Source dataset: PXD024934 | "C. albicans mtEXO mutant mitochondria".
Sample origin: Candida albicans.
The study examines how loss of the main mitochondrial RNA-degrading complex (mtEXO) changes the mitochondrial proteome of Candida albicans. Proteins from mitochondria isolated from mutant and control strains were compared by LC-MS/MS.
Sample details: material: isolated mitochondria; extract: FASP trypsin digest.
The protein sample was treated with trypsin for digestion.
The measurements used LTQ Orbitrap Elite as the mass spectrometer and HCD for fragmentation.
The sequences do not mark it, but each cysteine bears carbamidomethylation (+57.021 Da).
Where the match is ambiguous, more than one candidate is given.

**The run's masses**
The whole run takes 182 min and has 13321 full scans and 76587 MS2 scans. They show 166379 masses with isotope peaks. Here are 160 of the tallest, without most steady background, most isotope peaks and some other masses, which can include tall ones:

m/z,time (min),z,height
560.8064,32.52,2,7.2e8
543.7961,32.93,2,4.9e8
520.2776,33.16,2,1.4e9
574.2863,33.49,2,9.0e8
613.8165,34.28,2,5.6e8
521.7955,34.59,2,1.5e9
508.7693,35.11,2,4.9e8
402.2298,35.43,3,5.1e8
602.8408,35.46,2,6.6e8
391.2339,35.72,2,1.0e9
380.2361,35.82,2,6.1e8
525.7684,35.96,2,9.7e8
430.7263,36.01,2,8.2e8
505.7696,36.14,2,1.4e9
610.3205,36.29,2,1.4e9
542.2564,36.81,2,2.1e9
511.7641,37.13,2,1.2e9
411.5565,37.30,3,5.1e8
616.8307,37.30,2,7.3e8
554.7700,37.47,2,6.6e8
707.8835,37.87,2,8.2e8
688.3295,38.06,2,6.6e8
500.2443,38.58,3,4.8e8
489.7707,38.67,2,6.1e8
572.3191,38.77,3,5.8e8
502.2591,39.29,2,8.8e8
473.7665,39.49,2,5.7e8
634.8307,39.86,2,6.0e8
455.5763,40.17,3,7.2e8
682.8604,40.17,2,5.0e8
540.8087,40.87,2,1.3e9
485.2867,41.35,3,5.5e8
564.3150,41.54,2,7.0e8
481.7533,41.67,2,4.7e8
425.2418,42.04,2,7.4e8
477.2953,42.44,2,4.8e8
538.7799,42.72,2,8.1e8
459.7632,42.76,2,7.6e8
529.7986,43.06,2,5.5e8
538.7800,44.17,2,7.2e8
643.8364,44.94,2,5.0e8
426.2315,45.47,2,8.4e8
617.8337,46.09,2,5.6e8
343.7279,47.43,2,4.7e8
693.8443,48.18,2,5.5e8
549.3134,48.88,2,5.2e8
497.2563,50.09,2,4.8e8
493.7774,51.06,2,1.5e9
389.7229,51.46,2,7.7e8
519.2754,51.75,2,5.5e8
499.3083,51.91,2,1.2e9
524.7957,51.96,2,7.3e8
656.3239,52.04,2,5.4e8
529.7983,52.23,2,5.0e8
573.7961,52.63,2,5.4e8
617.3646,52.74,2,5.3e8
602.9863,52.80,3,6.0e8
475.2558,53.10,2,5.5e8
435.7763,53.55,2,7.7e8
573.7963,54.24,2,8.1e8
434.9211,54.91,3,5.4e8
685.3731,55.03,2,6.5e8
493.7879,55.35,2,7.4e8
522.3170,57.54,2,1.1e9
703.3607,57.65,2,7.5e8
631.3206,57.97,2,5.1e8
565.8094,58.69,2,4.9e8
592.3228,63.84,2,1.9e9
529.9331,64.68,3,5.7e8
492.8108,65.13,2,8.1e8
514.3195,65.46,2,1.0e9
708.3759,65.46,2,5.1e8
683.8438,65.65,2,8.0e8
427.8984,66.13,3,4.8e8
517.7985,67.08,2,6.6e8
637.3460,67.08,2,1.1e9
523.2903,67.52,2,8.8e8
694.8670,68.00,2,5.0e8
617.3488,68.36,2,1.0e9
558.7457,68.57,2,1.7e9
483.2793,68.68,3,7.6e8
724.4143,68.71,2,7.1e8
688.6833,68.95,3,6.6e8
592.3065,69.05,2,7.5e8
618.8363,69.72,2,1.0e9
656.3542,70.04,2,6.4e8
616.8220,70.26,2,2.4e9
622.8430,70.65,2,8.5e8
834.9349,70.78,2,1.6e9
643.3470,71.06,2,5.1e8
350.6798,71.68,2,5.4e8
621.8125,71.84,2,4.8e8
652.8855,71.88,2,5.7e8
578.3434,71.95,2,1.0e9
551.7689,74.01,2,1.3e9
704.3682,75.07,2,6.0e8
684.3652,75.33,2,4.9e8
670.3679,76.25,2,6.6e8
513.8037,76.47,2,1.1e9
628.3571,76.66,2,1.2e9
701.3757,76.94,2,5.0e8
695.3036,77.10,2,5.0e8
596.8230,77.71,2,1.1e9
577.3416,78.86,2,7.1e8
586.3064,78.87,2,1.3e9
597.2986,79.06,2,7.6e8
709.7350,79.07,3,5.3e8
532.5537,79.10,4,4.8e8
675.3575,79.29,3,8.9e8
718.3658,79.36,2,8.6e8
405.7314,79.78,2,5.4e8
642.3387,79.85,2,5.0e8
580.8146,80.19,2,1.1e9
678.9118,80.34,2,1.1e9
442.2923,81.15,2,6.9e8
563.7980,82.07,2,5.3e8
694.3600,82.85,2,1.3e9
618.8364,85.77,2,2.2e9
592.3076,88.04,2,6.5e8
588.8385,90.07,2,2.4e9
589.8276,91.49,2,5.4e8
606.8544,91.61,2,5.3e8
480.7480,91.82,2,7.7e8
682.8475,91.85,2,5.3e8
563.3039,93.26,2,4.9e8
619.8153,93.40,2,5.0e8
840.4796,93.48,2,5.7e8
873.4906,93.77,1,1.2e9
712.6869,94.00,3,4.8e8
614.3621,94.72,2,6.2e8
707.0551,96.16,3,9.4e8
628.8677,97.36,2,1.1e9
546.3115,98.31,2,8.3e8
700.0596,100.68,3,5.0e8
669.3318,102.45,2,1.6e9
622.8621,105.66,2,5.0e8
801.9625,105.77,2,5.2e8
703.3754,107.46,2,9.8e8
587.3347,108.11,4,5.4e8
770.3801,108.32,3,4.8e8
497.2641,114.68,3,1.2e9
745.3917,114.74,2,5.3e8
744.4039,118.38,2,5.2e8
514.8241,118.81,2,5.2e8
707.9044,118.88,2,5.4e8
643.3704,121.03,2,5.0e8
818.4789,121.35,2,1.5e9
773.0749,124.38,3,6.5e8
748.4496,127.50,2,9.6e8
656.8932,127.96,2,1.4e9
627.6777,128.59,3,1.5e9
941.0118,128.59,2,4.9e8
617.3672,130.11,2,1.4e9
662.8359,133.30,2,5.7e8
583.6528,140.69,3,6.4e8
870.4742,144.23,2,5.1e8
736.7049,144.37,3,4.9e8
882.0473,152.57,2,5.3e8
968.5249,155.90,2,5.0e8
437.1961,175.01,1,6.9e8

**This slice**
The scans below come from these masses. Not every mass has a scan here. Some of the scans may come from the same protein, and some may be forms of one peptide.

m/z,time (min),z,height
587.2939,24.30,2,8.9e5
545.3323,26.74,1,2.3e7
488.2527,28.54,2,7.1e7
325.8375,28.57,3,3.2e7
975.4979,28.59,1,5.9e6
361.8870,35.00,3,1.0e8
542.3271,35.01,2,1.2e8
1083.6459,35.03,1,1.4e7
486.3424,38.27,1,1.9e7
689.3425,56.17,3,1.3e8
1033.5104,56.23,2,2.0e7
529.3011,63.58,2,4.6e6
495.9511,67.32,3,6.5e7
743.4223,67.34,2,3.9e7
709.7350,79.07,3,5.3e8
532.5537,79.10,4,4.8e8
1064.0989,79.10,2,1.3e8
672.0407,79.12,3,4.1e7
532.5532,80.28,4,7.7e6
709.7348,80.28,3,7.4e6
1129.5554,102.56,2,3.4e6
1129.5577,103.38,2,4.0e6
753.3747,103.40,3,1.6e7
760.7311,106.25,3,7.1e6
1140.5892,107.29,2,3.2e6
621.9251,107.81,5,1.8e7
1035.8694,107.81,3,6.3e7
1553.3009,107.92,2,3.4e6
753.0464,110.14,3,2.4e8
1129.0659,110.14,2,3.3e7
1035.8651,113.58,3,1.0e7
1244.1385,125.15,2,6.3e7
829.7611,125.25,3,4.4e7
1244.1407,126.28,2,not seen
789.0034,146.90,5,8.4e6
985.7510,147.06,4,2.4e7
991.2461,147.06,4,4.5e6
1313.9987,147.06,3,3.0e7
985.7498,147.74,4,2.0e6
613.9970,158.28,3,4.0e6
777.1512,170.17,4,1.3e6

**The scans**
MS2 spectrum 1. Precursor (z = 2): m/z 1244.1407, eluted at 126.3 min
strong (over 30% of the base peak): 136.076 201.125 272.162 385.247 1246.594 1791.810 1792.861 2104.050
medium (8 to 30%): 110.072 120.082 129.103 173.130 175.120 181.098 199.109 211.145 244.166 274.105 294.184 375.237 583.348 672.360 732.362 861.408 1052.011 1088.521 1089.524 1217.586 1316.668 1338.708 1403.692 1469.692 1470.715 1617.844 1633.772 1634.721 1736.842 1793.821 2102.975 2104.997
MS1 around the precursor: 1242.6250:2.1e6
Suggested sequence: SLALPTLGTTESVENLENQDSLR
Reliability: confident
Interpreted peaks:
| m/z | ion |
|---|---|
| 175.12 | y1+ |
| 375.24 | y3+ |
| 732.36 | y6+ |
| 861.41 | y7+ |
| 1088.52 | y9+ |
| 1217.59 | y10+ |
| 1316.67 | y11+ |
| 1403.69 | y12+ |
| 1633.77 | y14+ |
| 1052.01 | y19++ |
| 201.13 | b2+ |
| 272.16 | b3+ |
| 385.25 | b4+ |
| 583.35 | b6+ |
| 173.13 | a2+ |
| 244.17 | a3+ |
| 181.10 | internal PT-H2O |
| 199.11 | internal PT |
| 211.15 | internal LP |
| 1089.52 | y9+ 13C |

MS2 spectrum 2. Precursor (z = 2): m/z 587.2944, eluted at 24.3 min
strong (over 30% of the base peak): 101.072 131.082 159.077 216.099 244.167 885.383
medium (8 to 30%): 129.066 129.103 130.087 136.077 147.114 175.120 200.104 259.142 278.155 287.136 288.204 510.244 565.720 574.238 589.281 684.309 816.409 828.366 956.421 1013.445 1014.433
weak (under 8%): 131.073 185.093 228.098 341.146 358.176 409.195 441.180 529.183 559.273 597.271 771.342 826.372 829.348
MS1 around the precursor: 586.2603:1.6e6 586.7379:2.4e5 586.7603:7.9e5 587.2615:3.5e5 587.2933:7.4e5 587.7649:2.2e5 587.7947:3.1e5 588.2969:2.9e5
Suggested sequence: SAQASAVEADPK
Reliability: confident
Interpreted peaks:
| m/z | ion |
|---|---|
| 147.11 | y1+ |
| 244.17 | y2+ |
| 559.27 | y5+ |
| 816.41 | y8+ |
| 159.08 | b2+ |
| 287.14 | b3+ |
| 358.18 | b4+ |
| 129.10 | y1-H2O+ |
| 130.09 | y1-NH3+ |
| 341.15 | b4-NH3+ |
| 131.08 | a2+ |
| 259.14 | a3+ |
| 200.10 | internal AQ |
| 101.07 | immonium Q |

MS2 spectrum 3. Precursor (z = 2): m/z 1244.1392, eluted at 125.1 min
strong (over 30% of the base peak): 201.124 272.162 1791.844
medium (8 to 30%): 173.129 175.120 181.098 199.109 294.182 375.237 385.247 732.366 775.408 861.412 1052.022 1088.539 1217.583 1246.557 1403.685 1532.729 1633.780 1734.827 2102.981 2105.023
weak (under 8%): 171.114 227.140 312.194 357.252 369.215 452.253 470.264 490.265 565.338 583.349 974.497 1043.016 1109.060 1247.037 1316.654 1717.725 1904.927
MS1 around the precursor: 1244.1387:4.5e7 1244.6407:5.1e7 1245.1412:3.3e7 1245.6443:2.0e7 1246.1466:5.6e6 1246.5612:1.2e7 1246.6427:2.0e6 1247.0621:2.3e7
The same precursor as scan 1. Shared peaks include that scan's y6+, y7+, y9+, y10+, y11+, y12+, y14+ and y19++.
Suggested sequence: SLALPTLGTTESVENLENQDSLR
Reliability: confident
Interpreted peaks:
| m/z | ion |
|---|---|
| 175.12 | y1+ |
| 375.24 | y3+ |
| 490.27 | y4+ |
| 732.37 | y6+ |
| 861.41 | y7+ |
| 974.50 | y8+ |
| 1088.54 | y9+ |
| 1217.58 | y10+ |
| 1316.65 | y11+ |
| 1403.69 | y12+ |
| 1532.73 | y13+ |
| 1633.78 | y14+ |
| 1734.83 | y15+ |
| 1791.84 | y16+ |
| 1904.93 | y17+ |
| 1052.02 | y19++ |
| 201.12 | b2+ |
| 272.16 | b3+ |
| 385.25 | b4+ |
| 583.35 | b6+ |
| 1043.02 | y19-H2O++ |
| 565.34 | b6-H2O+ |
| 173.13 | a2+ |
| 357.25 | a4+ |
| 171.11 | internal LG |
| 181.10 | internal PT-H2O |
| 199.11 | internal PT |
| 294.18 | internal LPT-H2O |
| 312.19 | internal LPT |
| 369.22 | internal PTLG |
| 470.26 | internal PTLGT |

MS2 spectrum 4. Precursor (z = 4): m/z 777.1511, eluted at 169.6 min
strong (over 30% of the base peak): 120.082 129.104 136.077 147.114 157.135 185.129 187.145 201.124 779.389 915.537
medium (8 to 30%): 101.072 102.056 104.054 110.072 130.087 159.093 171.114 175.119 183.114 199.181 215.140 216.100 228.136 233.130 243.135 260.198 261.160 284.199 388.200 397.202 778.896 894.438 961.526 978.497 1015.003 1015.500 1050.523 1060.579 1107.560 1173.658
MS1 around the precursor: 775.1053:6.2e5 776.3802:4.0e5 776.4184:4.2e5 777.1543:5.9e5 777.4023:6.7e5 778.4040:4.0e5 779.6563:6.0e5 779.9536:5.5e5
Suggested sequence: HLVNNNTVIAASGNFDHDKLADAIEAN[+0.9840]LK
Reliability: doubtful
Next best: TVPTLM[+15.9949]TYYGGNPVHEDNMNRLRAVLK (doubtful); HLVNNNTVIAASGN[+0.9840]FDHDKLADAIEANLK (doubtful); HLVNNNTVIAASGNFDHDKLADAIEANLK isolated at M+1 (doubtful)
Interpreted peaks, taking the likeliest candidate:
| m/z | ion |
|---|---|
| 147.11 | y1+ |
| 260.20 | y2+ |
| 1015.50 | y19++ |
| 1107.56 | y21++ |
| 397.20 | b7++ |
| 129.10 | y1-H2O+ |
| 130.09 | y1-NH3+ |
| 388.20 | b7-H2O++ |
| 894.44 | b17-NH3++ |
| 216.10 | internal ASG |
| 284.20 | internal VIA |
| 102.06 | immonium E |
| 110.07 | immonium H |
| 120.08 | immonium F |

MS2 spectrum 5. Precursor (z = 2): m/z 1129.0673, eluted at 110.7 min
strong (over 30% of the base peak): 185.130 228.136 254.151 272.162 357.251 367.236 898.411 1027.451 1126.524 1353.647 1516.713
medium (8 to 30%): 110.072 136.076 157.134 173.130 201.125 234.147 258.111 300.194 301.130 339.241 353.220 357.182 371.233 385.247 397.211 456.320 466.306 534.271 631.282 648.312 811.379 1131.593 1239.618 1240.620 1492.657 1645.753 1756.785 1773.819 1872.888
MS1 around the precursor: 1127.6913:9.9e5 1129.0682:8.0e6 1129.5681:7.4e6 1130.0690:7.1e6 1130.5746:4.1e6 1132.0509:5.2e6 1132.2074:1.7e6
Suggested sequence: LASIVQEYNIVESYNHYSK
Reliability: confident
Interpreted peaks:
| m/z | ion |
|---|---|
| 234.15 | y2+ |
| 397.21 | y3+ |
| 534.27 | y4+ |
| 648.31 | y5+ |
| 811.38 | y6+ |
| 898.41 | y7+ |
| 1027.45 | y8+ |
| 1126.52 | y9+ |
| 1239.62 | y10+ |
| 1353.65 | y11+ |
| 1516.71 | y12+ |
| 1645.75 | y13+ |
| 1773.82 | y14+ |
| 1872.89 | y15+ |
| 185.13 | b2+ |
| 272.16 | b3+ |
| 385.25 | b4+ |
| 631.28 | y5-NH3+ |
| 1756.79 | y14-NH3+ |
| 254.15 | b3-H2O+ |
| 367.24 | b4-H2O+ |
| 466.31 | b5-H2O+ |
| 157.13 | a2+ |
| 357.25 | a4+ |
| 173.13 | internal SI-CO |
| 201.13 | internal SI |
| 228.14 | internal VQ |
| 258.11 | internal QE |
| 300.19 | internal SIV |
| 301.13 | internal HY |
| 357.18 | internal VQE |
| 371.23 | internal ASIV |
| 110.07 | immonium H |
| 136.08 | immonium Y |
| 1240.62 | y10+ 13C |

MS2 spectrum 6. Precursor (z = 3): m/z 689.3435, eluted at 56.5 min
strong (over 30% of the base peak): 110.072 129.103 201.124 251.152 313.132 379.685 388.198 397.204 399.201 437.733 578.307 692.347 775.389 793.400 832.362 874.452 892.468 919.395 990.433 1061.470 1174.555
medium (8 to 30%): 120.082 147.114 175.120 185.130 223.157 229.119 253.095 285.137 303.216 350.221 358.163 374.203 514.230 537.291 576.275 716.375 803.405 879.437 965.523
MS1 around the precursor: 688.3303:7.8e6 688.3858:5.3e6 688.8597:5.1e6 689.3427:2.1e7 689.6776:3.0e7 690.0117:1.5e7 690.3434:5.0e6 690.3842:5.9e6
Suggested sequence: HLVNNNTVIAASGNFDHDK
Reliability: confident
Interpreted peaks:
| m/z | ion |
|---|---|
| 147.11 | y1+ |
| 399.20 | y3+ |
| 514.23 | y4+ |
| 832.36 | y7+ |
| 919.40 | y8+ |
| 990.43 | y9+ |
| 1061.47 | y10+ |
| 1174.56 | y11+ |
| 251.15 | b2+ |
| 350.22 | b3+ |
| 578.31 | b5+ |
| 692.35 | b6+ |
| 793.40 | b7+ |
| 397.20 | b7++ |
| 892.47 | b8+ |
| 129.10 | y1-H2O+ |
| 775.39 | b7-H2O+ |
| 388.20 | b7-H2O++ |
| 874.45 | b8-H2O+ |
| 437.73 | b8-H2O++ |
| 223.16 | a2+ |
| 185.13 | internal IA |
| 201.12 | internal TV |
| 253.10 | internal DH |
| 110.07 | immonium H |
| 120.08 | immonium F |

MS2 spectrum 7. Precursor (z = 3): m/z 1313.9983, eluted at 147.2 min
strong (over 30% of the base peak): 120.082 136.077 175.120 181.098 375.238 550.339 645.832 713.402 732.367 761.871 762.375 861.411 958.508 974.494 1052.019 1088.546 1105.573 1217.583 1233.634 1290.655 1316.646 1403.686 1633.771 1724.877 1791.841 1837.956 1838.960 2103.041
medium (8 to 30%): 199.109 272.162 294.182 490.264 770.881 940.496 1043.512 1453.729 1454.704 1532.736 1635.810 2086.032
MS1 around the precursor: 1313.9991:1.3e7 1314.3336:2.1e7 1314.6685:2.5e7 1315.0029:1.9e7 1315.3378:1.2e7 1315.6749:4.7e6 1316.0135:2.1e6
Against scan 1, the neutral mass is about 1452.71 Da heavier. The peaks in common include scan 1's y6+, y7+, y9+, y10+, y11+, y12+, y14+ and y19++. Shifted by that mass: that scan's b3+ to 1724.88 (b16+ here), b4+ to 1837.96 (b17+ here).
Suggested sequence: VLSHLYSSAFQGYSLALPTLGTTESVENLENQDSLR
Reliability: confident
Interpreted peaks:
| m/z | ion |
|---|---|
| 175.12 | y1+ |
| 375.24 | y3+ |
| 490.26 | y4+ |
| 732.37 | y6+ |
| 861.41 | y7+ |
| 974.49 | y8+ |
| 1088.55 | y9+ |
| 1217.58 | y10+ |
| 1316.65 | y11+ |
| 1403.69 | y12+ |
| 1532.74 | y13+ |
| 1633.77 | y14+ |
| 1791.84 | y16+ |
| 2103.04 | y19+ |
| 1052.02 | y19++ |
| 550.34 | b5+ |
| 713.40 | b6+ |
| 958.51 | b9+ |
| 1105.57 | b10+ |
| 1233.63 | b11+ |
| 1290.66 | b12+ |
| 645.83 | b12++ |
| 1453.73 | b13+ |
| 770.88 | b14++ |
| 1724.88 | b16+ |
| 1837.96 | b17+ |
| 1043.51 | y19-NH3++ |
| 940.50 | b9-H2O+ |
| 761.87 | b14-H2O++ |
| 181.10 | internal PT-H2O |
| 199.11 | internal PT |
| 272.16 | internal SLA |
| 120.08 | immonium F |
| 136.08 | immonium Y |
| 762.38 | b14-H2O++ 13C |
| 1838.96 | b17+ 13C |

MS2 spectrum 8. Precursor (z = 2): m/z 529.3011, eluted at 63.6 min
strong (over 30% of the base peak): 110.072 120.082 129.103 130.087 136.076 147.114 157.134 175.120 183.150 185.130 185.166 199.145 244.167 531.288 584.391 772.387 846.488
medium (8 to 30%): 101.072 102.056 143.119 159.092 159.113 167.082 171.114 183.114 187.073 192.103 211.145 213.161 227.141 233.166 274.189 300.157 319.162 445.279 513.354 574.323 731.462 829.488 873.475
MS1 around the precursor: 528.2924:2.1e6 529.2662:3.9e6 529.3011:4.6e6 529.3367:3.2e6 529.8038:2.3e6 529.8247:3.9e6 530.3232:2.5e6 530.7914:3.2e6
Suggested sequence: LADAIEANLK
Reliability: confident
Interpreted peaks:
| m/z | ion |
|---|---|
| 147.11 | y1+ |
| 445.28 | y4+ |
| 574.32 | y5+ |
| 873.48 | y8+ |
| 185.13 | b2+ |
| 300.16 | b3+ |
| 129.10 | y1-H2O+ |
| 130.09 | y1-NH3+ |
| 157.13 | a2+ |
| 102.06 | immonium E |
Further peaks fit a co-eluting peptide: VIDFAIKPR, 2+, precursor 529.82. Ions: y1+ 175.12, b2+ 213.16, y4+ 513.35, y5+ 584.39, y6+ 731.46, y7+ 846.49

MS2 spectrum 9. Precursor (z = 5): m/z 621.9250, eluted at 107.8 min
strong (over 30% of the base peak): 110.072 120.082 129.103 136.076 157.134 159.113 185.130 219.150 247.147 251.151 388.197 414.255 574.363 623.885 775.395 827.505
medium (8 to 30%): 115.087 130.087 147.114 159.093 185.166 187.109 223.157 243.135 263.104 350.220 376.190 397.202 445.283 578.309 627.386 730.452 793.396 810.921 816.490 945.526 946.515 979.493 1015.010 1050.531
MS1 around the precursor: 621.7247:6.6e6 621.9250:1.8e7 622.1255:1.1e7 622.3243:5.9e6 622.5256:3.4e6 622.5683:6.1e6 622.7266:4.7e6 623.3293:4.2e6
Suggested sequence: HLVNNNTVIAASGNFDHDKLADAIEANLK isolated at M+1
Reliability: fairly confident
Interpreted peaks:
| m/z | ion |
|---|---|
| 147.11 | y1+ |
| 445.28 | y4+ |
| 979.49 | y18++ |
| 1015.01 | y19++ |
| 1050.53 | y20++ |
| 251.15 | b2+ |
| 350.22 | b3+ |
| 578.31 | b5+ |
| 793.40 | b7+ |
| 397.20 | b7++ |
| 129.10 | y1-H2O+ |
| 130.09 | y1-NH3+ |
| 775.40 | b7-H2O+ |
| 388.20 | b7-H2O++ |
| 223.16 | a2+ |
| 110.07 | immonium H |
| 120.08 | immonium F |

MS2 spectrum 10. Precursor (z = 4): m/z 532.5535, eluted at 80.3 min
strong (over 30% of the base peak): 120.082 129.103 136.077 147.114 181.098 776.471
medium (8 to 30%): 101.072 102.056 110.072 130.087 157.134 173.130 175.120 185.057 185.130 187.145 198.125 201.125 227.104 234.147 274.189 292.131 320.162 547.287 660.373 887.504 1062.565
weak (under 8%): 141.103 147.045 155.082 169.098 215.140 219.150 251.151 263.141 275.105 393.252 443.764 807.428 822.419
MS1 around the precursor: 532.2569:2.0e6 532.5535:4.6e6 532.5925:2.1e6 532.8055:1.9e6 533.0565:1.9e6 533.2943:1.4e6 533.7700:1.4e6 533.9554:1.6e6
Suggested sequence: IAEGVKPEIKPASFLGSEVR
Reliability: fairly confident
Interpreted peaks:
| m/z | ion |
|---|---|
| 175.12 | y1+ |
| 274.19 | y2+ |
| 547.29 | y5+ |
| 660.37 | y6+ |
| 1062.57 | y10+ |
| 185.13 | b2+ |
| 157.13 | a2+ |
| 102.06 | immonium E |
| 120.08 | immonium F |

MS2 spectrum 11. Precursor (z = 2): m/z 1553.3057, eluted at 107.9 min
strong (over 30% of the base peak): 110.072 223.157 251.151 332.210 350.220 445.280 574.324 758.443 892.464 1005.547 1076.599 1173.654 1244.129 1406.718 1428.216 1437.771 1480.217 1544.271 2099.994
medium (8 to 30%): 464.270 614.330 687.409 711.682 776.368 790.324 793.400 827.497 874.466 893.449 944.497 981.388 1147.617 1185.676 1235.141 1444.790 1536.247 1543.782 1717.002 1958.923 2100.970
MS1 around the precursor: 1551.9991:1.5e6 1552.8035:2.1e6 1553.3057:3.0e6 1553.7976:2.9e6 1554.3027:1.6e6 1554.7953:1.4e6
Against scan 6, the neutral mass is about 1039.59 Da heavier. Shared peaks include scan 6's b2+, b3+, b7+ and b8+.
Suggested sequence: HLVNNNTVIAASGN[+0.9840]FDHDKLADAIEANLK
Reliability: leaning
Next best: HLVNNNTVIAASGNFDHDKLADAIEANLK isolated at M+1 (doubtful)
Deamidation and a 13C precursor both add about 1 Da.
Interpreted peaks, taking the likeliest candidate:
| m/z | ion |
|---|---|
| 445.28 | y4+ |
| 574.32 | y5+ |
| 687.41 | y6+ |
| 758.44 | y7+ |
| 944.50 | y9+ |
| 1185.68 | y11+ |
| 1437.77 | y13+ |
| 1958.92 | y18+ |
| 1428.22 | y27++ |
| 251.15 | b2+ |
| 350.22 | b3+ |
| 464.27 | b4+ |
| 793.40 | b7+ |
| 892.46 | b8+ |
| 1005.55 | b9+ |
| 1076.60 | b10+ |
| 1147.62 | b11+ |
| 1406.72 | b14+ |
| 1480.22 | b28++ |
| 332.21 | b3-H2O+ |
| 776.37 | b7-NH3+ |
| 874.47 | b8-H2O+ |
| 223.16 | a2+ |
| 1544.27 | precursor-H2O++ |
| 110.07 | immonium H |

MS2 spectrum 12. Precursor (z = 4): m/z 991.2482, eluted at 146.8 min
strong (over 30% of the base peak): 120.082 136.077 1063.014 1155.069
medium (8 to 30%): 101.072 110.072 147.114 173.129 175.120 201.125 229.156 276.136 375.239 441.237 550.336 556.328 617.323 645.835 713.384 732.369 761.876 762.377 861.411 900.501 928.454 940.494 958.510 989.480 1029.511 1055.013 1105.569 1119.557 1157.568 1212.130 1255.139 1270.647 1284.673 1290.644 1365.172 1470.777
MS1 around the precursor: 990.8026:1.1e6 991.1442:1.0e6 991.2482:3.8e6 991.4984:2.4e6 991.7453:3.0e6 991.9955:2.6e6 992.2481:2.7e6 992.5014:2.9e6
Suggested sequence: VLSHLYSSAFQGYSLALPTLGTTESVENLENQDSLR with a sodium ion in place of a proton (+21.982 Da) (unlocalised)
Reliability: tentative
Interpreted peaks:
| m/z | ion |
|---|---|
| 175.12 | y1+ |
| 375.24 | y3+ |
| 732.37 | y6+ |
| 861.41 | y7+ |
| 1063.01 | y19++ |
| 1119.56 | y20++ |
| 1155.07 | y21++ |
| 1255.14 | y23++ |
| 1365.17 | y25++ |
| 550.34 | b5+ |
| 958.51 | b9+ |
| 1105.57 | b10+ |
| 617.32 | b11++ |
| 1290.64 | b12+ |
| 645.84 | b12++ |
| 940.49 | b9-H2O+ |
| 761.88 | b14-H2O++ |
| 762.38 | b14-NH3++ |
| 173.13 | internal LS-CO |
| 201.13 | internal LS |
| 276.14 | internal FQ |
| 101.07 | immonium Q |
| 110.07 | immonium H |
| 120.08 | immonium F |
| 136.08 | immonium Y |

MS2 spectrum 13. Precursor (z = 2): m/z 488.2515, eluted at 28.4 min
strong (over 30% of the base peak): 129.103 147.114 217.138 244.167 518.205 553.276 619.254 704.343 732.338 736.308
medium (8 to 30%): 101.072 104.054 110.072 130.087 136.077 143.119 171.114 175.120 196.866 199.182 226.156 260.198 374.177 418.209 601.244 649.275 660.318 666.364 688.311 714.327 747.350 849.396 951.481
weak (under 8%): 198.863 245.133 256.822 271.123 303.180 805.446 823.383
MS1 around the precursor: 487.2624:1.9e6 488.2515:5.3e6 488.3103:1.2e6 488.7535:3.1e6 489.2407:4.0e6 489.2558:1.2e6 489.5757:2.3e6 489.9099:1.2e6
Suggested sequence: MRDDTLPK
Reliability: confident
Interpreted peaks:
| m/z | ion |
|---|---|
| 147.11 | y1+ |
| 244.17 | y2+ |
| 518.21 | b4+ |
| 619.25 | b5+ |
| 732.34 | b6+ |
| 129.10 | y1-H2O+ |
| 130.09 | y1-NH3+ |
| 226.16 | y2-H2O+ |
| 271.12 | b2-NH3+ |
| 601.24 | b5-H2O+ |
| 714.33 | b6-H2O+ |
| 704.34 | a6+ |
| 104.05 | immonium M |

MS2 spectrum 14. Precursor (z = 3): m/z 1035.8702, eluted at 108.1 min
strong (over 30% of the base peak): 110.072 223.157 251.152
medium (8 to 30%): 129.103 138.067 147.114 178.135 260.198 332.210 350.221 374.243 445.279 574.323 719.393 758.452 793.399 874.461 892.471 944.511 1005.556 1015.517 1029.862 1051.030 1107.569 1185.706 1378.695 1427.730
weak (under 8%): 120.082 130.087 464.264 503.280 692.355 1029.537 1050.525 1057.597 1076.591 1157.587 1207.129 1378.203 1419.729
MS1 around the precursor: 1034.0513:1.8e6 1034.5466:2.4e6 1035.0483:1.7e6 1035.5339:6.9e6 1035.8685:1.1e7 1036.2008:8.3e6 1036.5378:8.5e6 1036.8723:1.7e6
Suggested sequence: HLVNNNTVIAASGNFDHDKLADAIEANLK isolated at M+1
Reliability: confident
Interpreted peaks:
| m/z | ion |
|---|---|
| 147.11 | y1+ |
| 260.20 | y2+ |
| 374.24 | y3+ |
| 445.28 | y4+ |
| 574.32 | y5+ |
| 758.45 | y7+ |
| 944.51 | y9+ |
| 1057.60 | y10+ |
| 719.39 | y13++ |
| 1050.53 | y20++ |
| 1207.13 | y23++ |
| 1378.20 | y26++ |
| 1427.73 | y27++ |
| 251.15 | b2+ |
| 350.22 | b3+ |
| 464.26 | b4+ |
| 692.36 | b6+ |
| 793.40 | b7+ |
| 892.47 | b8+ |
| 1005.56 | b9+ |
| 503.28 | b9++ |
| 1076.59 | b10+ |
| 129.10 | y1-H2O+ |
| 130.09 | y1-NH3+ |
| 332.21 | b3-H2O+ |
| 874.46 | b8-H2O+ |
| 1107.57 | b21-H2O++ |
| 223.16 | a2+ |
| 1029.54 | precursor-H2O+++ |
| 1029.86 | precursor-NH3+++ |
| 110.07 | immonium H |
| 120.08 | immonium F |
| 1051.03 | y20++ 13C |
| 1378.70 | y26++ 13C |

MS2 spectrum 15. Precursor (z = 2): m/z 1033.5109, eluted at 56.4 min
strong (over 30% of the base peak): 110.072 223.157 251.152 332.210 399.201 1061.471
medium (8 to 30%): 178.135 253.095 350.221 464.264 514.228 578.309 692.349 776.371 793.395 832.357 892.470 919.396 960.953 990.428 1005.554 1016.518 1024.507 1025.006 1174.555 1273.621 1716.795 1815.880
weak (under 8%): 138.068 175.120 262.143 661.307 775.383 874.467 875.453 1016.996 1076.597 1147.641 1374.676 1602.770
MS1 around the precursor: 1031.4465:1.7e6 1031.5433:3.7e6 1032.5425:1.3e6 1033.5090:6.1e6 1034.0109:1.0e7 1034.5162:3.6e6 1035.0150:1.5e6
Same neutral mass as scan 6, at another charge and at about the same time. The peaks in common include scan 6's b8+, y3+, y4+, y7+, y8+, y9+, y10+ and y11+.
Suggested sequence: HLVNNNTVIAASGNFDHDK
Reliability: confident
Interpreted peaks:
| m/z | ion |
|---|---|
| 262.14 | y2+ |
| 399.20 | y3+ |
| 514.23 | y4+ |
| 661.31 | y5+ |
| 832.36 | y7+ |
| 919.40 | y8+ |
| 990.43 | y9+ |
| 1061.47 | y10+ |
| 1174.56 | y11+ |
| 1273.62 | y12+ |
| 1374.68 | y13+ |
| 1602.77 | y15+ |
| 1716.80 | y16+ |
| 1815.88 | y17+ |
| 251.15 | b2+ |
| 350.22 | b3+ |
| 464.26 | b4+ |
| 578.31 | b5+ |
| 692.35 | b6+ |
| 793.40 | b7+ |
| 892.47 | b8+ |
| 1005.55 | b9+ |
| 1076.60 | b10+ |
| 1147.64 | b11+ |
| 332.21 | b3-H2O+ |
| 775.38 | b7-H2O+ |
| 776.37 | b7-NH3+ |
| 874.47 | b8-H2O+ |
| 875.45 | b8-NH3+ |
| 223.16 | a2+ |
| 1024.51 | precursor-H2O++ |
| 1025.01 | precursor-NH3++ |
| 253.10 | internal DH |
| 110.07 | immonium H |

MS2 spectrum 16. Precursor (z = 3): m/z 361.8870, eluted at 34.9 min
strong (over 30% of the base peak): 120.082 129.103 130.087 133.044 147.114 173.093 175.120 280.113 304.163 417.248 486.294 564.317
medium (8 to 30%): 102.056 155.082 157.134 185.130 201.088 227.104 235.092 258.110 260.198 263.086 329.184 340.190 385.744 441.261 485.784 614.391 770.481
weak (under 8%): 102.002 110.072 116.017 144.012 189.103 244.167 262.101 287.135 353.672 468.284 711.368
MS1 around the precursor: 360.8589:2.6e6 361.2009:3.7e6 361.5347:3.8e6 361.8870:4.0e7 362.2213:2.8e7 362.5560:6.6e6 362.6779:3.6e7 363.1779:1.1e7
Suggested sequence: IAEGVKPEIK
Reliability: confident
Interpreted peaks:
| m/z | ion |
|---|---|
| 147.11 | y1+ |
| 260.20 | y2+ |
| 486.29 | y4+ |
| 614.39 | y5+ |
| 770.48 | y7+ |
| 385.74 | y7++ |
| 485.78 | y9++ |
| 185.13 | b2+ |
| 129.10 | y1-H2O+ |
| 130.09 | y1-NH3+ |
| 468.28 | y4-H2O+ |
| 441.26 | y8-H2O++ |
| 157.13 | a2+ |
| 258.11 | internal AEG |
| 340.19 | internal PEI |
| 102.06 | immonium E |

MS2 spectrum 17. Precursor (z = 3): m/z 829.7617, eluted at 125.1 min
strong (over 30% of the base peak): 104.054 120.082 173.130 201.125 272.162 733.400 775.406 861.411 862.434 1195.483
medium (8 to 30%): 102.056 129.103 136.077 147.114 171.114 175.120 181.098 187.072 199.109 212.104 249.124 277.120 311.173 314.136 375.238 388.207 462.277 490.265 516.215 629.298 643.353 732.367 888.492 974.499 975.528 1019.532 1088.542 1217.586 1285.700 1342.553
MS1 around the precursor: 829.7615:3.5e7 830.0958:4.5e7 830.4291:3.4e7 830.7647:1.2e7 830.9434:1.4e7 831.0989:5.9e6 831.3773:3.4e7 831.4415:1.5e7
Same neutral mass as scan 3, in a different charge state and at about the same time. Recurring here: that scan's y1+, y3+, y4+, y6+, y7+, y8+, y9+ and y10+.
Suggested sequence: SLALPTLGTTESVENLENQDSLR
Reliability: fairly confident
Interpreted peaks:
| m/z | ion |
|---|---|
| 175.12 | y1+ |
| 375.24 | y3+ |
| 490.27 | y4+ |
| 732.37 | y6+ |
| 861.41 | y7+ |
| 974.50 | y8+ |
| 1088.54 | y9+ |
| 1217.59 | y10+ |
| 201.13 | b2+ |
| 272.16 | b3+ |
| 173.13 | a2+ |
| 102.06 | immonium E |

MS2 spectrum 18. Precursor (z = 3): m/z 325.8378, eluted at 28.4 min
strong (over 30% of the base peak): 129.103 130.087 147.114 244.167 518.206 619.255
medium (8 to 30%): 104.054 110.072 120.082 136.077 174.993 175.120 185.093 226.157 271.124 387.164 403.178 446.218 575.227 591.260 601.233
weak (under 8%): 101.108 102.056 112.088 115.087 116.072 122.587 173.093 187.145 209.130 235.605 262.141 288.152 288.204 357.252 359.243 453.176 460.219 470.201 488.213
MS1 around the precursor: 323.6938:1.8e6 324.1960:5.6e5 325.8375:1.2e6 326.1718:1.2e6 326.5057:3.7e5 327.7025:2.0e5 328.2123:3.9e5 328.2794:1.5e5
The same neutral mass as scan 13, at another charge and at about the same time. Shared peaks include that scan's b4+, b5+, y1+ and y2+.
Suggested sequence: MRDDTLPK
Reliability: confident
Interpreted peaks:
| m/z | ion |
|---|---|
| 147.11 | y1+ |
| 244.17 | y2+ |
| 122.59 | y2++ |
| 357.25 | y3+ |
| 288.15 | b2+ |
| 403.18 | b3+ |
| 518.21 | b4+ |
| 619.26 | b5+ |
| 129.10 | y1-H2O+ |
| 130.09 | y1-NH3+ |
| 226.16 | y2-H2O+ |
| 271.12 | b2-NH3+ |
| 591.26 | a5+ |
| 387.16 | internal RDD |
| 488.21 | internal RDDT |
| 101.11 | immonium K |
| 104.05 | immonium M |
| 112.09 | immonium R-NH3 |

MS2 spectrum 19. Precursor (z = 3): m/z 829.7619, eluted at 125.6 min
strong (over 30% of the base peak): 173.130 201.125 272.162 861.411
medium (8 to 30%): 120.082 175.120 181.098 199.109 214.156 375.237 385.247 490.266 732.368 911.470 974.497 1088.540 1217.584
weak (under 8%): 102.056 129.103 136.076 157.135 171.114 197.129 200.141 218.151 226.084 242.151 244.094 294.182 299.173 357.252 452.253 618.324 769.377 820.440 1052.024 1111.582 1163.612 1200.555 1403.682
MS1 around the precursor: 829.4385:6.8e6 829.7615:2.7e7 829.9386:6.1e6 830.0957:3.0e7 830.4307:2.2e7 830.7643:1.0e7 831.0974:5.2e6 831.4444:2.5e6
Same neutral mass as scan 3, in a different charge state. Shared peaks include that scan's y4+, y6+, y7+, y8+, y9+, y10+, y12+ and y19++.
Suggested sequence: SLALPTLGTTESVENLENQDSLR
Reliability: confident
Interpreted peaks:
| m/z | ion |
|---|---|
| 175.12 | y1+ |
| 375.24 | y3+ |
| 490.27 | y4+ |
| 618.32 | y5+ |
| 732.37 | y6+ |
| 861.41 | y7+ |
| 974.50 | y8+ |
| 1088.54 | y9+ |
| 1217.58 | y10+ |
| 1403.68 | y12+ |
| 1052.02 | y19++ |
| 201.13 | b2+ |
| 272.16 | b3+ |
| 385.25 | b4+ |
| 1200.56 | y10-NH3+ |
| 173.13 | a2+ |
| 357.25 | a4+ |
| 171.11 | internal LG |
| 181.10 | internal PT-H2O |
| 199.11 | internal PT |
| 226.08 | internal EN-H2O |
| 244.09 | internal EN |
| 102.06 | immonium E |

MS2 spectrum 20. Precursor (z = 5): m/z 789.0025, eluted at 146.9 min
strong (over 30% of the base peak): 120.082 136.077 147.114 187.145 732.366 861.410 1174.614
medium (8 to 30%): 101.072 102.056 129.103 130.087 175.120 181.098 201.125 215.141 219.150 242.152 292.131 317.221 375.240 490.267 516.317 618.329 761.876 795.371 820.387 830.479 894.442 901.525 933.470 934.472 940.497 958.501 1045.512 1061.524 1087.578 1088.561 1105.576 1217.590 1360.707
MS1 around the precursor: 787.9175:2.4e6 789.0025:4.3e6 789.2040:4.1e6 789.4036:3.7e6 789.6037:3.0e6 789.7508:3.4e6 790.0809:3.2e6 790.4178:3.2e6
Suggested sequence: VLSHLYSSAFQGYSLALPTLGTTESVENLENQDSLR isolated at M+1
Reliability: fairly confident
Interpreted peaks:
| m/z | ion |
|---|---|
| 175.12 | y1+ |
| 375.24 | y3+ |
| 490.27 | y4+ |
| 618.33 | y5+ |
| 732.37 | y6+ |
| 861.41 | y7+ |
| 1088.56 | y9+ |
| 1217.59 | y10+ |
| 958.50 | b9+ |
| 1105.58 | b10+ |
| 940.50 | b9-H2O+ |
| 1087.58 | b10-H2O+ |
| 761.88 | b14-H2O++ |
| 187.15 | internal TL-CO |
| 201.13 | internal LS |
| 215.14 | internal TL |
| 101.07 | immonium Q |
| 102.06 | immonium E |
| 120.08 | immonium F |
| 136.08 | immonium Y |

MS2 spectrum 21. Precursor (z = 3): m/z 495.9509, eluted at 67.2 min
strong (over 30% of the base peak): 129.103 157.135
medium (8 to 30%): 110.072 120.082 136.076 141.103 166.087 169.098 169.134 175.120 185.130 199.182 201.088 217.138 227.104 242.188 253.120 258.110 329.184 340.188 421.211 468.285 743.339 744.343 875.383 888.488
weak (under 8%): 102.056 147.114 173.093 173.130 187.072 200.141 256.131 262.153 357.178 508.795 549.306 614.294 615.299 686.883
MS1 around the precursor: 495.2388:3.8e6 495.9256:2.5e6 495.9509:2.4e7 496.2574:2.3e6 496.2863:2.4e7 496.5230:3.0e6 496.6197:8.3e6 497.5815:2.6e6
Compared with scan 16, the neutral mass is about 402.19 Da heavier. Recurring here: that scan's b2+. Moved by the same mass, divided by the ion's charge: scan 16's y1+ to 549.31 (y5+ here), y4+ to 888.49 (y8+ here), y9++ to 686.88 (y13++ here).
Suggested sequence: IAEGVKPEIKPASF
Reliability: confident
Interpreted peaks:
| m/z | ion |
|---|---|
| 166.09 | y1+ |
| 253.12 | y2+ |
| 421.21 | y4+ |
| 549.31 | y5+ |
| 888.49 | y8+ |
| 508.80 | y9++ |
| 686.88 | y13++ |
| 185.13 | b2+ |
| 157.14 | a2+ |
| 256.13 | internal PAS |
| 258.11 | internal AEG |
| 340.19 | internal PEI |
| 357.18 | internal AEGV |
| 468.29 | internal KPEI |
| 102.06 | immonium E |
| 120.08 | immonium F |

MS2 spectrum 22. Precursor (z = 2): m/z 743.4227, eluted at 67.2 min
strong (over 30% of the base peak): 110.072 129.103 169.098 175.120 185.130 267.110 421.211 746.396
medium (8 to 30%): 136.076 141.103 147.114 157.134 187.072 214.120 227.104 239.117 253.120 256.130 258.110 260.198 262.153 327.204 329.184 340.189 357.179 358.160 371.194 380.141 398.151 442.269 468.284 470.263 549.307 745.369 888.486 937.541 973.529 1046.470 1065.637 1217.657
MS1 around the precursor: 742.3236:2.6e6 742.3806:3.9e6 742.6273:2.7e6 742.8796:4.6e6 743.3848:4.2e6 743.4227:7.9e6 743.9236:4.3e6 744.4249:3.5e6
The same neutral mass as scan 21, in a different charge state and at about the same time. Shared peaks include scan 21's b2+, y2+, y4+, y5+ and y8+.
Suggested sequence: IAEGVKPEIKPASF
Reliability: confident
Interpreted peaks:
| m/z | ion |
|---|---|
| 253.12 | y2+ |
| 421.21 | y4+ |
| 549.31 | y5+ |
| 888.49 | y8+ |
| 185.13 | b2+ |
| 371.19 | b4+ |
| 470.26 | b5+ |
| 937.54 | b9+ |
| 1065.64 | b10+ |
| 157.13 | a2+ |
| 442.27 | a5+ |
| 256.13 | internal PAS |
| 258.11 | internal AEG |
| 340.19 | internal PEI |
| 357.18 | internal AEGV |
| 468.28 | internal KPEI |

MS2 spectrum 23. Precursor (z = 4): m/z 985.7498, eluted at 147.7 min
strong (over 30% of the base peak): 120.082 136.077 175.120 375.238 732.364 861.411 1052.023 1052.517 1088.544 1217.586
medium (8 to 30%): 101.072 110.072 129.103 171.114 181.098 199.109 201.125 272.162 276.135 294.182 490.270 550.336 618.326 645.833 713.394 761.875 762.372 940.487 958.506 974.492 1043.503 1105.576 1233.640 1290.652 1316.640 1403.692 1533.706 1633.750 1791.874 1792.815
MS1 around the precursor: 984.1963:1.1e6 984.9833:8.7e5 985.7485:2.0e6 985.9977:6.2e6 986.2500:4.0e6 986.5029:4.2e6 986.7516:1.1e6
Same neutral mass as scan 7, at another charge. Shared peaks include that scan's y7+, y8+, y9+, y10+, y11+, y12+, y16+ and y19++.
Suggested sequence: VLSHLYSSAFQGYSLALPTLGTTESVENLENQDSLR
Reliability: confident
Interpreted peaks:
| m/z | ion |
|---|---|
| 175.12 | y1+ |
| 375.24 | y3+ |
| 490.27 | y4+ |
| 618.33 | y5+ |
| 732.36 | y6+ |
| 861.41 | y7+ |
| 974.49 | y8+ |
| 1088.54 | y9+ |
| 1217.59 | y10+ |
| 1316.64 | y11+ |
| 1403.69 | y12+ |
| 1791.87 | y16+ |
| 1052.02 | y19++ |
| 550.34 | b5+ |
| 713.39 | b6+ |
| 958.51 | b9+ |
| 1105.58 | b10+ |
| 1233.64 | b11+ |
| 1290.65 | b12+ |
| 645.83 | b12++ |
| 1043.50 | y19-NH3++ |
| 940.49 | b9-H2O+ |
| 761.88 | b14-H2O++ |
| 762.37 | b14-NH3++ |
| 171.11 | internal LG |
| 181.10 | internal PT-H2O |
| 199.11 | internal PT |
| 201.13 | internal LS |
| 272.16 | internal SLA |
| 276.14 | internal FQ |
| 101.07 | immonium Q |
| 110.07 | immonium H |
| 120.08 | immonium F |
| 136.08 | immonium Y |
| 1052.52 | y19++ 13C |

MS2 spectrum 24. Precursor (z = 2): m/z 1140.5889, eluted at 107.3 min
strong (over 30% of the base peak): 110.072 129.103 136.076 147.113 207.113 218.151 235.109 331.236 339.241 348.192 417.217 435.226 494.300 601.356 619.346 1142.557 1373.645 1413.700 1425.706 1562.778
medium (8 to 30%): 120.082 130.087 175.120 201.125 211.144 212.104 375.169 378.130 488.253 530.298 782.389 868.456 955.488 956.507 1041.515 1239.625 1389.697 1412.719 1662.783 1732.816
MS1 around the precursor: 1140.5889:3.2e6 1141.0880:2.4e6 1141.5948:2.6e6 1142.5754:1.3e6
Suggested sequence: AYISIAVHGEGLNSPNYYLAK
Reliability: confident
Interpreted peaks:
| m/z | ion |
|---|---|
| 147.11 | y1+ |
| 218.15 | y2+ |
| 331.24 | y3+ |
| 494.30 | y4+ |
| 868.46 | y7+ |
| 955.49 | y8+ |
| 1239.63 | y11+ |
| 1425.71 | y13+ |
| 1562.78 | y14+ |
| 235.11 | b2+ |
| 348.19 | b3+ |
| 435.23 | b4+ |
| 619.35 | b6+ |
| 1412.72 | b14+ |
| 129.10 | y1-H2O+ |
| 130.09 | y1-NH3+ |
| 201.13 | y2-NH3+ |
| 417.22 | b4-H2O+ |
| 530.30 | b5-H2O+ |
| 207.11 | a2+ |
| 212.10 | internal PN |
| 375.17 | internal PNY |
| 110.07 | immonium H |
| 136.08 | immonium Y |

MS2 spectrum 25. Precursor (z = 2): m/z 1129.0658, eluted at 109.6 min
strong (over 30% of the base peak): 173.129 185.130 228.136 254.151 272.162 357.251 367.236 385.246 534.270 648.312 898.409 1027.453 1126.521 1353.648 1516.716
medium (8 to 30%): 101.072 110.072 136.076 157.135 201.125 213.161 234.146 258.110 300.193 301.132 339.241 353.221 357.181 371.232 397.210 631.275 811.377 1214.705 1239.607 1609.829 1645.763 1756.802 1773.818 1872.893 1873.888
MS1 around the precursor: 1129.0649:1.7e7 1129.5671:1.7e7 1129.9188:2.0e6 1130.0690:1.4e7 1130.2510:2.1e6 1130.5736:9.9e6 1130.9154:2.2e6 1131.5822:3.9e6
The same precursor as scan 5. Shared peaks include that scan's y8+, y9+, y10+, y11+, y12+, y13+, y14+ and y15+.
Suggested sequence: LASIVQEYNIVESYNHYSK
Reliability: confident
Interpreted peaks:
| m/z | ion |
|---|---|
| 234.15 | y2+ |
| 397.21 | y3+ |
| 534.27 | y4+ |
| 648.31 | y5+ |
| 811.38 | y6+ |
| 898.41 | y7+ |
| 1027.45 | y8+ |
| 1126.52 | y9+ |
| 1239.61 | y10+ |
| 1353.65 | y11+ |
| 1516.72 | y12+ |
| 1645.76 | y13+ |
| 1773.82 | y14+ |
| 1872.89 | y15+ |
| 185.13 | b2+ |
| 272.16 | b3+ |
| 385.25 | b4+ |
| 1609.83 | b14+ |
| 1756.80 | y14-NH3+ |
| 254.15 | b3-H2O+ |
| 367.24 | b4-H2O+ |
| 157.14 | a2+ |
| 357.25 | a4+ |
| 173.13 | internal SI-CO |
| 201.13 | internal SI |
| 213.16 | internal IV |
| 228.14 | internal VQ |
| 258.11 | internal QE |
| 300.19 | internal SIV |
| 301.13 | internal HY |
| 357.18 | internal VQE |
| 371.23 | internal ASIV |
| 101.07 | immonium Q |
| 110.07 | immonium H |
| 136.08 | immonium Y |
| 1873.89 | y15+ 13C |

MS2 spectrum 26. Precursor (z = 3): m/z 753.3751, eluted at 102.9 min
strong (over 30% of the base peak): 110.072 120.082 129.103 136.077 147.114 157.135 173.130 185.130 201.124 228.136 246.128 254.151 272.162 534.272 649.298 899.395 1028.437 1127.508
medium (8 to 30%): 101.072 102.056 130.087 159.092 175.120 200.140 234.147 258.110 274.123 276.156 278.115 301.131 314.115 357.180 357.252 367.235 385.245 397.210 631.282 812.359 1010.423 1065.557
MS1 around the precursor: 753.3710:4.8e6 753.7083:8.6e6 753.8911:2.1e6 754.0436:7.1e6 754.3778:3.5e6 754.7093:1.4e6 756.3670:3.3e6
Compared with scan 5, this peptide measures about 0.98 Da heavier. Shared peaks include that scan's b2+, b3+, b4+, y2+, y3+ and y4+. Moved by the same mass: scan 5's y5+ to 649.30, y6+ to 812.36, y7+ to 899.40, y8+ to 1028.44, y9+ to 1127.51.
Suggested sequence: LASIVQEYNIVESYN[+0.9840]HYSK
Reliability: confident
Interpreted peaks:
| m/z | ion |
|---|---|
| 147.11 | y1+ |
| 234.15 | y2+ |
| 397.21 | y3+ |
| 534.27 | y4+ |
| 649.30 | y5+ |
| 812.36 | y6+ |
| 899.40 | y7+ |
| 1028.44 | y8+ |
| 1127.51 | y9+ |
| 185.13 | b2+ |
| 272.16 | b3+ |
| 385.25 | b4+ |
| 129.10 | y1-H2O+ |
| 130.09 | y1-NH3+ |
| 631.28 | y5-H2O+ |
| 1010.42 | y8-H2O+ |
| 254.15 | b3-H2O+ |
| 367.24 | b4-H2O+ |
| 157.14 | a2+ |
| 357.25 | a4+ |
| 173.13 | internal SI-CO |
| 200.14 | internal VQ-CO |
| 201.12 | internal SI |
| 228.14 | internal VQ |
| 258.11 | internal QE |
| 278.12 | internal YN |
| 301.13 | internal HY |
| 357.18 | internal VQE |
| 101.07 | immonium Q |
| 102.06 | immonium E |
| 110.07 | immonium H |
| 136.08 | immonium Y |

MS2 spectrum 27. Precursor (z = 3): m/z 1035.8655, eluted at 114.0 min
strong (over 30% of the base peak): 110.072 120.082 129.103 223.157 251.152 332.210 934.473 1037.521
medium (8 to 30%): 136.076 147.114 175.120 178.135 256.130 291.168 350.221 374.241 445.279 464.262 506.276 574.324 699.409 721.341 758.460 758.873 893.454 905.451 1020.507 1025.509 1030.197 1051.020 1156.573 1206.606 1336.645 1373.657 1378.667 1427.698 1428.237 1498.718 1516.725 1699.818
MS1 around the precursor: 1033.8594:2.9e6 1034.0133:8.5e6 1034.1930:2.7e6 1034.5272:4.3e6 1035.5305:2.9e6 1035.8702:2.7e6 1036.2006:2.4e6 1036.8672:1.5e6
Suggested sequence: HLVNNN[+0.9840]TVIAASGNFDHDKLADAIEANLK
Reliability: tentative
Next best: HLVNN[+0.9840]NTVIAASGNFDHDKLADAIEANLK (doubtful); HLVNNNTVIAASGN[+0.9840]FDHDKLADAIEANLK (doubtful); HLVN[+0.9840]NNTVIAASGNFDHDKLADAIEANLK (doubtful)
The peaks do not settle the modification site.
Interpreted peaks, taking the likeliest candidate:
| m/z | ion |
|---|---|
| 147.11 | y1+ |
| 374.24 | y3+ |
| 445.28 | y4+ |
| 574.32 | y5+ |
| 1378.67 | y26++ |
| 1428.24 | y27++ |
| 251.15 | b2+ |
| 350.22 | b3+ |
| 464.26 | b4+ |
| 893.45 | b8+ |
| 129.10 | y1-H2O+ |
| 332.21 | b3-H2O+ |
| 223.16 | a2+ |
| 1030.20 | precursor-NH3+++ |
| 110.07 | immonium H |
| 120.08 | immonium F |

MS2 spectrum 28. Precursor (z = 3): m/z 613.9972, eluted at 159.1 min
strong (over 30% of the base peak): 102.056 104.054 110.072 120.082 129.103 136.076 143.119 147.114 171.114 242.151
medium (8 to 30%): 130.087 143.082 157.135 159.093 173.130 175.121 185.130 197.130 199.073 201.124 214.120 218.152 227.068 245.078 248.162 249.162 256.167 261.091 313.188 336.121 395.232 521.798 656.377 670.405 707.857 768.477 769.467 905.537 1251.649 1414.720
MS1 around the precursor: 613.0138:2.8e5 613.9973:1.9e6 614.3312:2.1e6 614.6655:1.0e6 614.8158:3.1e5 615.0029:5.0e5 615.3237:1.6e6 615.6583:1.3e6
Suggested sequence: VAAAIYGDFYLHSTIAK
Reliability: confident
Interpreted peaks:
| m/z | ion |
|---|---|
| 147.11 | y1+ |
| 218.15 | y2+ |
| 656.38 | y6+ |
| 769.47 | y7+ |
| 1251.65 | y11+ |
| 1414.72 | y12+ |
| 707.86 | y12++ |
| 171.11 | b2+ |
| 242.15 | b3+ |
| 313.19 | b4+ |
| 129.10 | y1-H2O+ |
| 130.09 | y1-NH3+ |
| 201.12 | y2-NH3+ |
| 143.12 | a2+ |
| 143.08 | internal AA |
| 157.14 | internal AI-CO |
| 185.13 | internal AI |
| 214.12 | internal AAA |
| 256.17 | internal AAI |
| 336.12 | internal YGD |
| 110.07 | immonium H |
| 120.08 | immonium F |
| 136.08 | immonium Y |

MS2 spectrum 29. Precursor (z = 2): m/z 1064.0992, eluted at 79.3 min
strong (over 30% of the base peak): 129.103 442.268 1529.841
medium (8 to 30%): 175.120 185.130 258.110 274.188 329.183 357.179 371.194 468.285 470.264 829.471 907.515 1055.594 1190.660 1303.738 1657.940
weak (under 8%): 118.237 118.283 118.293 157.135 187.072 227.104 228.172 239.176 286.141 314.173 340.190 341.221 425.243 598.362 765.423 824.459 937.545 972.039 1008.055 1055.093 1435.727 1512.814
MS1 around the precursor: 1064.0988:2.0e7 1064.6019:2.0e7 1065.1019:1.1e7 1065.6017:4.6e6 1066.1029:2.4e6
The same neutral mass as scan 10, at another charge. Recurring here: scan 10's b2+, y1+ and y2+.
Suggested sequence: IAEGVKPEIKPASFLGSEVR
Reliability: fairly confident
Interpreted peaks:
| m/z | ion |
|---|---|
| 175.12 | y1+ |
| 274.19 | y2+ |
| 1190.66 | y11+ |
| 1303.74 | y12+ |
| 1529.84 | y14+ |
| 765.42 | y14++ |
| 1657.94 | y15+ |
| 829.47 | y15++ |
| 907.52 | y17++ |
| 972.04 | y18++ |
| 185.13 | b2+ |
| 314.17 | b3+ |
| 371.19 | b4+ |
| 470.26 | b5+ |
| 598.36 | b6+ |
| 824.46 | b8+ |
| 937.55 | b9+ |
| 1512.81 | y14-NH3+ |
| 157.14 | a2+ |
| 442.27 | a5+ |
| 1055.09 | precursor-H2O++ |
| 1055.59 | precursor-NH3++ |
| 187.07 | internal EG |
| 227.10 | internal PE |
| 228.17 | internal VK |
| 258.11 | internal AEG |
| 286.14 | internal EGV |
| 340.19 | internal PEI |
| 357.18 | internal AEGV |
| 468.29 | internal KPEI |

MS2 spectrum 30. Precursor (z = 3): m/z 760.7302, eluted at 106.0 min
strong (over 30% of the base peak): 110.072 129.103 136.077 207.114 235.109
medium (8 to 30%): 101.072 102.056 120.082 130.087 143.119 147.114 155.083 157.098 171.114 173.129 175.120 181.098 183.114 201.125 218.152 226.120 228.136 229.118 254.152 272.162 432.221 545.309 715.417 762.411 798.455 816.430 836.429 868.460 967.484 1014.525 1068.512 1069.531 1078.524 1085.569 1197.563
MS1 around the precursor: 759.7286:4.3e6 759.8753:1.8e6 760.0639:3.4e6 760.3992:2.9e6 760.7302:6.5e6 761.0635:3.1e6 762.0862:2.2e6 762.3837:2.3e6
The same neutral mass as scan 24, at another charge. Shared peaks include scan 24's b2+, y1+, y2+ and y7+.
Suggested sequence: AYISIAVHGEGLNSPNYYLAK
Reliability: fairly confident
Interpreted peaks:
| m/z | ion |
|---|---|
| 147.11 | y1+ |
| 218.15 | y2+ |
| 868.46 | y7+ |
| 1069.53 | y9+ |
| 235.11 | b2+ |
| 129.10 | y1-H2O+ |
| 130.09 | y1-NH3+ |
| 201.13 | y2-NH3+ |
| 1014.53 | y19-H2O++ |
| 207.11 | a2+ |
| 143.12 | internal AV-CO |
| 171.11 | internal AV |
| 228.14 | internal LN |
| 254.15 | internal SIA-H2O |
| 272.16 | internal SIA |
| 102.06 | immonium E |
| 110.07 | immonium H |
| 136.08 | immonium Y |

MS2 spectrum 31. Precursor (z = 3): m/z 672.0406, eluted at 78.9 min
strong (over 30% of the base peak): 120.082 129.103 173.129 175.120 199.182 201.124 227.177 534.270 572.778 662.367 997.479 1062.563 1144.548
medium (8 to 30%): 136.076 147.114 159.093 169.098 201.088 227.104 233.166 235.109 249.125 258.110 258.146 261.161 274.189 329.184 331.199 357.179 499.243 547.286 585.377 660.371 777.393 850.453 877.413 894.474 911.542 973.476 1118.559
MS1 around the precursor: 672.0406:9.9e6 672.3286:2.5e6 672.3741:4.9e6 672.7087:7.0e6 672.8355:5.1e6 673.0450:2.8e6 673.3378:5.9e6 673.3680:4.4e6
Relative to scan 29, the neutral mass is about 113.08 Da lighter. The two peak together, so the shorter may have broken off the longer in the ion source. Shared peaks include that scan's y1+ and y2+. Moved by the same mass: that scan's b3+ to 201.09 (b2+ here), b4+ to 258.11 (b3+ here), b5+ to 357.18 (b4+ here).
Suggested sequence: AEGVKPEIKPASFLGSEVR
Reliability: confident
Interpreted peaks:
| m/z | ion |
|---|---|
| 175.12 | y1+ |
| 274.19 | y2+ |
| 547.29 | y5+ |
| 660.37 | y6+ |
| 894.47 | y8+ |
| 1062.56 | y10+ |
| 201.09 | b2+ |
| 258.11 | b3+ |
| 357.18 | b4+ |
| 329.18 | a4+ |
| 258.15 | internal LGS |
| 120.08 | immonium F |

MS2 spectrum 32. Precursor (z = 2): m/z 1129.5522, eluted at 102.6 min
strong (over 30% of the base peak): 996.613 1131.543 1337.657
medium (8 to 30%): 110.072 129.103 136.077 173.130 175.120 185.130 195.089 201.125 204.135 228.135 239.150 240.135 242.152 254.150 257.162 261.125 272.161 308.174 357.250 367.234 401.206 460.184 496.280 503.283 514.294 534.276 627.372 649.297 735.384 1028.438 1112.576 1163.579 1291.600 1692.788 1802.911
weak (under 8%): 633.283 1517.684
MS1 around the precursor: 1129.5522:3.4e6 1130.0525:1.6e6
The same neutral mass as scan 26, in a different charge state and at about the same time. Recurring here: that scan's b2+, b3+, y4+, y5+ and y8+.
Suggested sequence: LASIVQEYNIVESYN[+0.9840]HYSK
Reliability: fairly confident
Interpreted peaks:
| m/z | ion |
|---|---|
| 534.28 | y4+ |
| 649.30 | y5+ |
| 1028.44 | y8+ |
| 1517.68 | y12+ |
| 185.13 | b2+ |
| 272.16 | b3+ |
| 129.10 | y1-H2O+ |
| 254.15 | b3-H2O+ |
| 367.23 | b4-H2O+ |
| 110.07 | immonium H |
| 136.08 | immonium Y |

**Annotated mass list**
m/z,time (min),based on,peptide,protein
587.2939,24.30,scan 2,SAQASAVEADPK,COR1
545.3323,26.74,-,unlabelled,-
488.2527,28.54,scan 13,MRDDTLPK,COR1
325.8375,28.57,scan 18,MRDDTLPK,COR1
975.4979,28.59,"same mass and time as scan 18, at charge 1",MRDDTLPK,COR1
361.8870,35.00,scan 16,IAEGVKPEIK,COR1
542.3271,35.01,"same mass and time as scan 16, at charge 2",IAEGVKPEIK,COR1
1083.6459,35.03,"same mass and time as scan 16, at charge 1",IAEGVKPEIK,COR1
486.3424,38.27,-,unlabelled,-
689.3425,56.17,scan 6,HLVNNNTVIAASGNFDHDK,COR1
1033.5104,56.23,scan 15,HLVNNNTVIAASGNFDHDK,COR1
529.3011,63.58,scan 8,LADAIEANLK,COR1
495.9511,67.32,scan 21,IAEGVKPEIKPASF,COR1
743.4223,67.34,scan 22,IAEGVKPEIKPASF,COR1
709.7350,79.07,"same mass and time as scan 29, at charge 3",IAEGVKPEIKPASFLGSEVR,COR1
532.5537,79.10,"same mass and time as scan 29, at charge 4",IAEGVKPEIKPASFLGSEVR,COR1
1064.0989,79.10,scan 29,IAEGVKPEIKPASFLGSEVR,COR1
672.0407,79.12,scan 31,AEGVKPEIKPASFLGSEVR,COR1
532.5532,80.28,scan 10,IAEGVKPEIKPASFLGSEVR,COR1
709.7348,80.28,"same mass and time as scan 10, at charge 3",IAEGVKPEIKPASFLGSEVR,COR1
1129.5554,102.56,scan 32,LASIVQEYNIVESYN[+0.9840]HYSK,COR1
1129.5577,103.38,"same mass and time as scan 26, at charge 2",LASIVQEYNIVESYN[+0.9840]HYSK,COR1
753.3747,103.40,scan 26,LASIVQEYNIVESYN[+0.9840]HYSK,COR1
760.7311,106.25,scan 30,AYISIAVHGEGLNSPNYYLAK,COR1
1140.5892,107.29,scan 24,AYISIAVHGEGLNSPNYYLAK,COR1
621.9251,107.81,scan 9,HLVNNNTVIAASGNFDHDKLADAIEANLK isolated at M+1,COR1
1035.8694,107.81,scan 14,HLVNNNTVIAASGNFDHDKLADAIEANLK isolated at M+1,COR1
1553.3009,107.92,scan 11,HLVNNNTVIAASGN[+0.9840]FDHDKLADAIEANLK (uncertain),COR1
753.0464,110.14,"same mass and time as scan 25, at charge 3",LASIVQEYNIVESYNHYSK,COR1
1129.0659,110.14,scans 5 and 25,LASIVQEYNIVESYNHYSK,COR1
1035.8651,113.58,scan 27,HLVNNN[+0.9840]TVIAASGNFDHDKLADAIEANLK (site uncertain),COR1
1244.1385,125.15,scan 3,SLALPTLGTTESVENLENQDSLR,COR1
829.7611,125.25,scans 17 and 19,SLALPTLGTTESVENLENQDSLR,COR1
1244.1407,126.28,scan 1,SLALPTLGTTESVENLENQDSLR,COR1
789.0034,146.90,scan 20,VLSHLYSSAFQGYSLALPTLGTTESVENLENQDSLR isolated at M+1,COR1
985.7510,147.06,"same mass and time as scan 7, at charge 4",VLSHLYSSAFQGYSLALPTLGTTESVENLENQDSLR,COR1
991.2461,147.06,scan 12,VLSHLYSSAFQGYSLALPTLGTTESVENLENQDSLR with a sodium ion in place of a proton (+21.982 Da) (unlocalised) (only a guess),"COR1, if the peptide is right"
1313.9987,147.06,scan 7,VLSHLYSSAFQGYSLALPTLGTTESVENLENQDSLR,COR1
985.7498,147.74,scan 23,VLSHLYSSAFQGYSLALPTLGTTESVENLENQDSLR,COR1
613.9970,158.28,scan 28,VAAAIYGDFYLHSTIAK,COR1
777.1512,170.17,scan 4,HLVNNNTVIAASGNFDHDKLADAIEAN[+0.9840]LK (only a guess),"COR1, if the peptide is right"

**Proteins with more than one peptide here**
- Scans 1, 2, 3, 5, 6, 7, 8, 9, 10, 11, 13, 14, 15, 16, 17, 18, 19, 20, 21, 22, 23, 24, 25, 26, 27, 28, 29, 30, 31 and 32: 14 peptides of Cytochrome b-c1 complex reductase subunit, mitochondrial (COR1, A0A1D8PP59). These scans cover residues 132-143, 146-181, 186-280 and 286-304 of its 439 residues. Scans 4 and 12 may belong here too.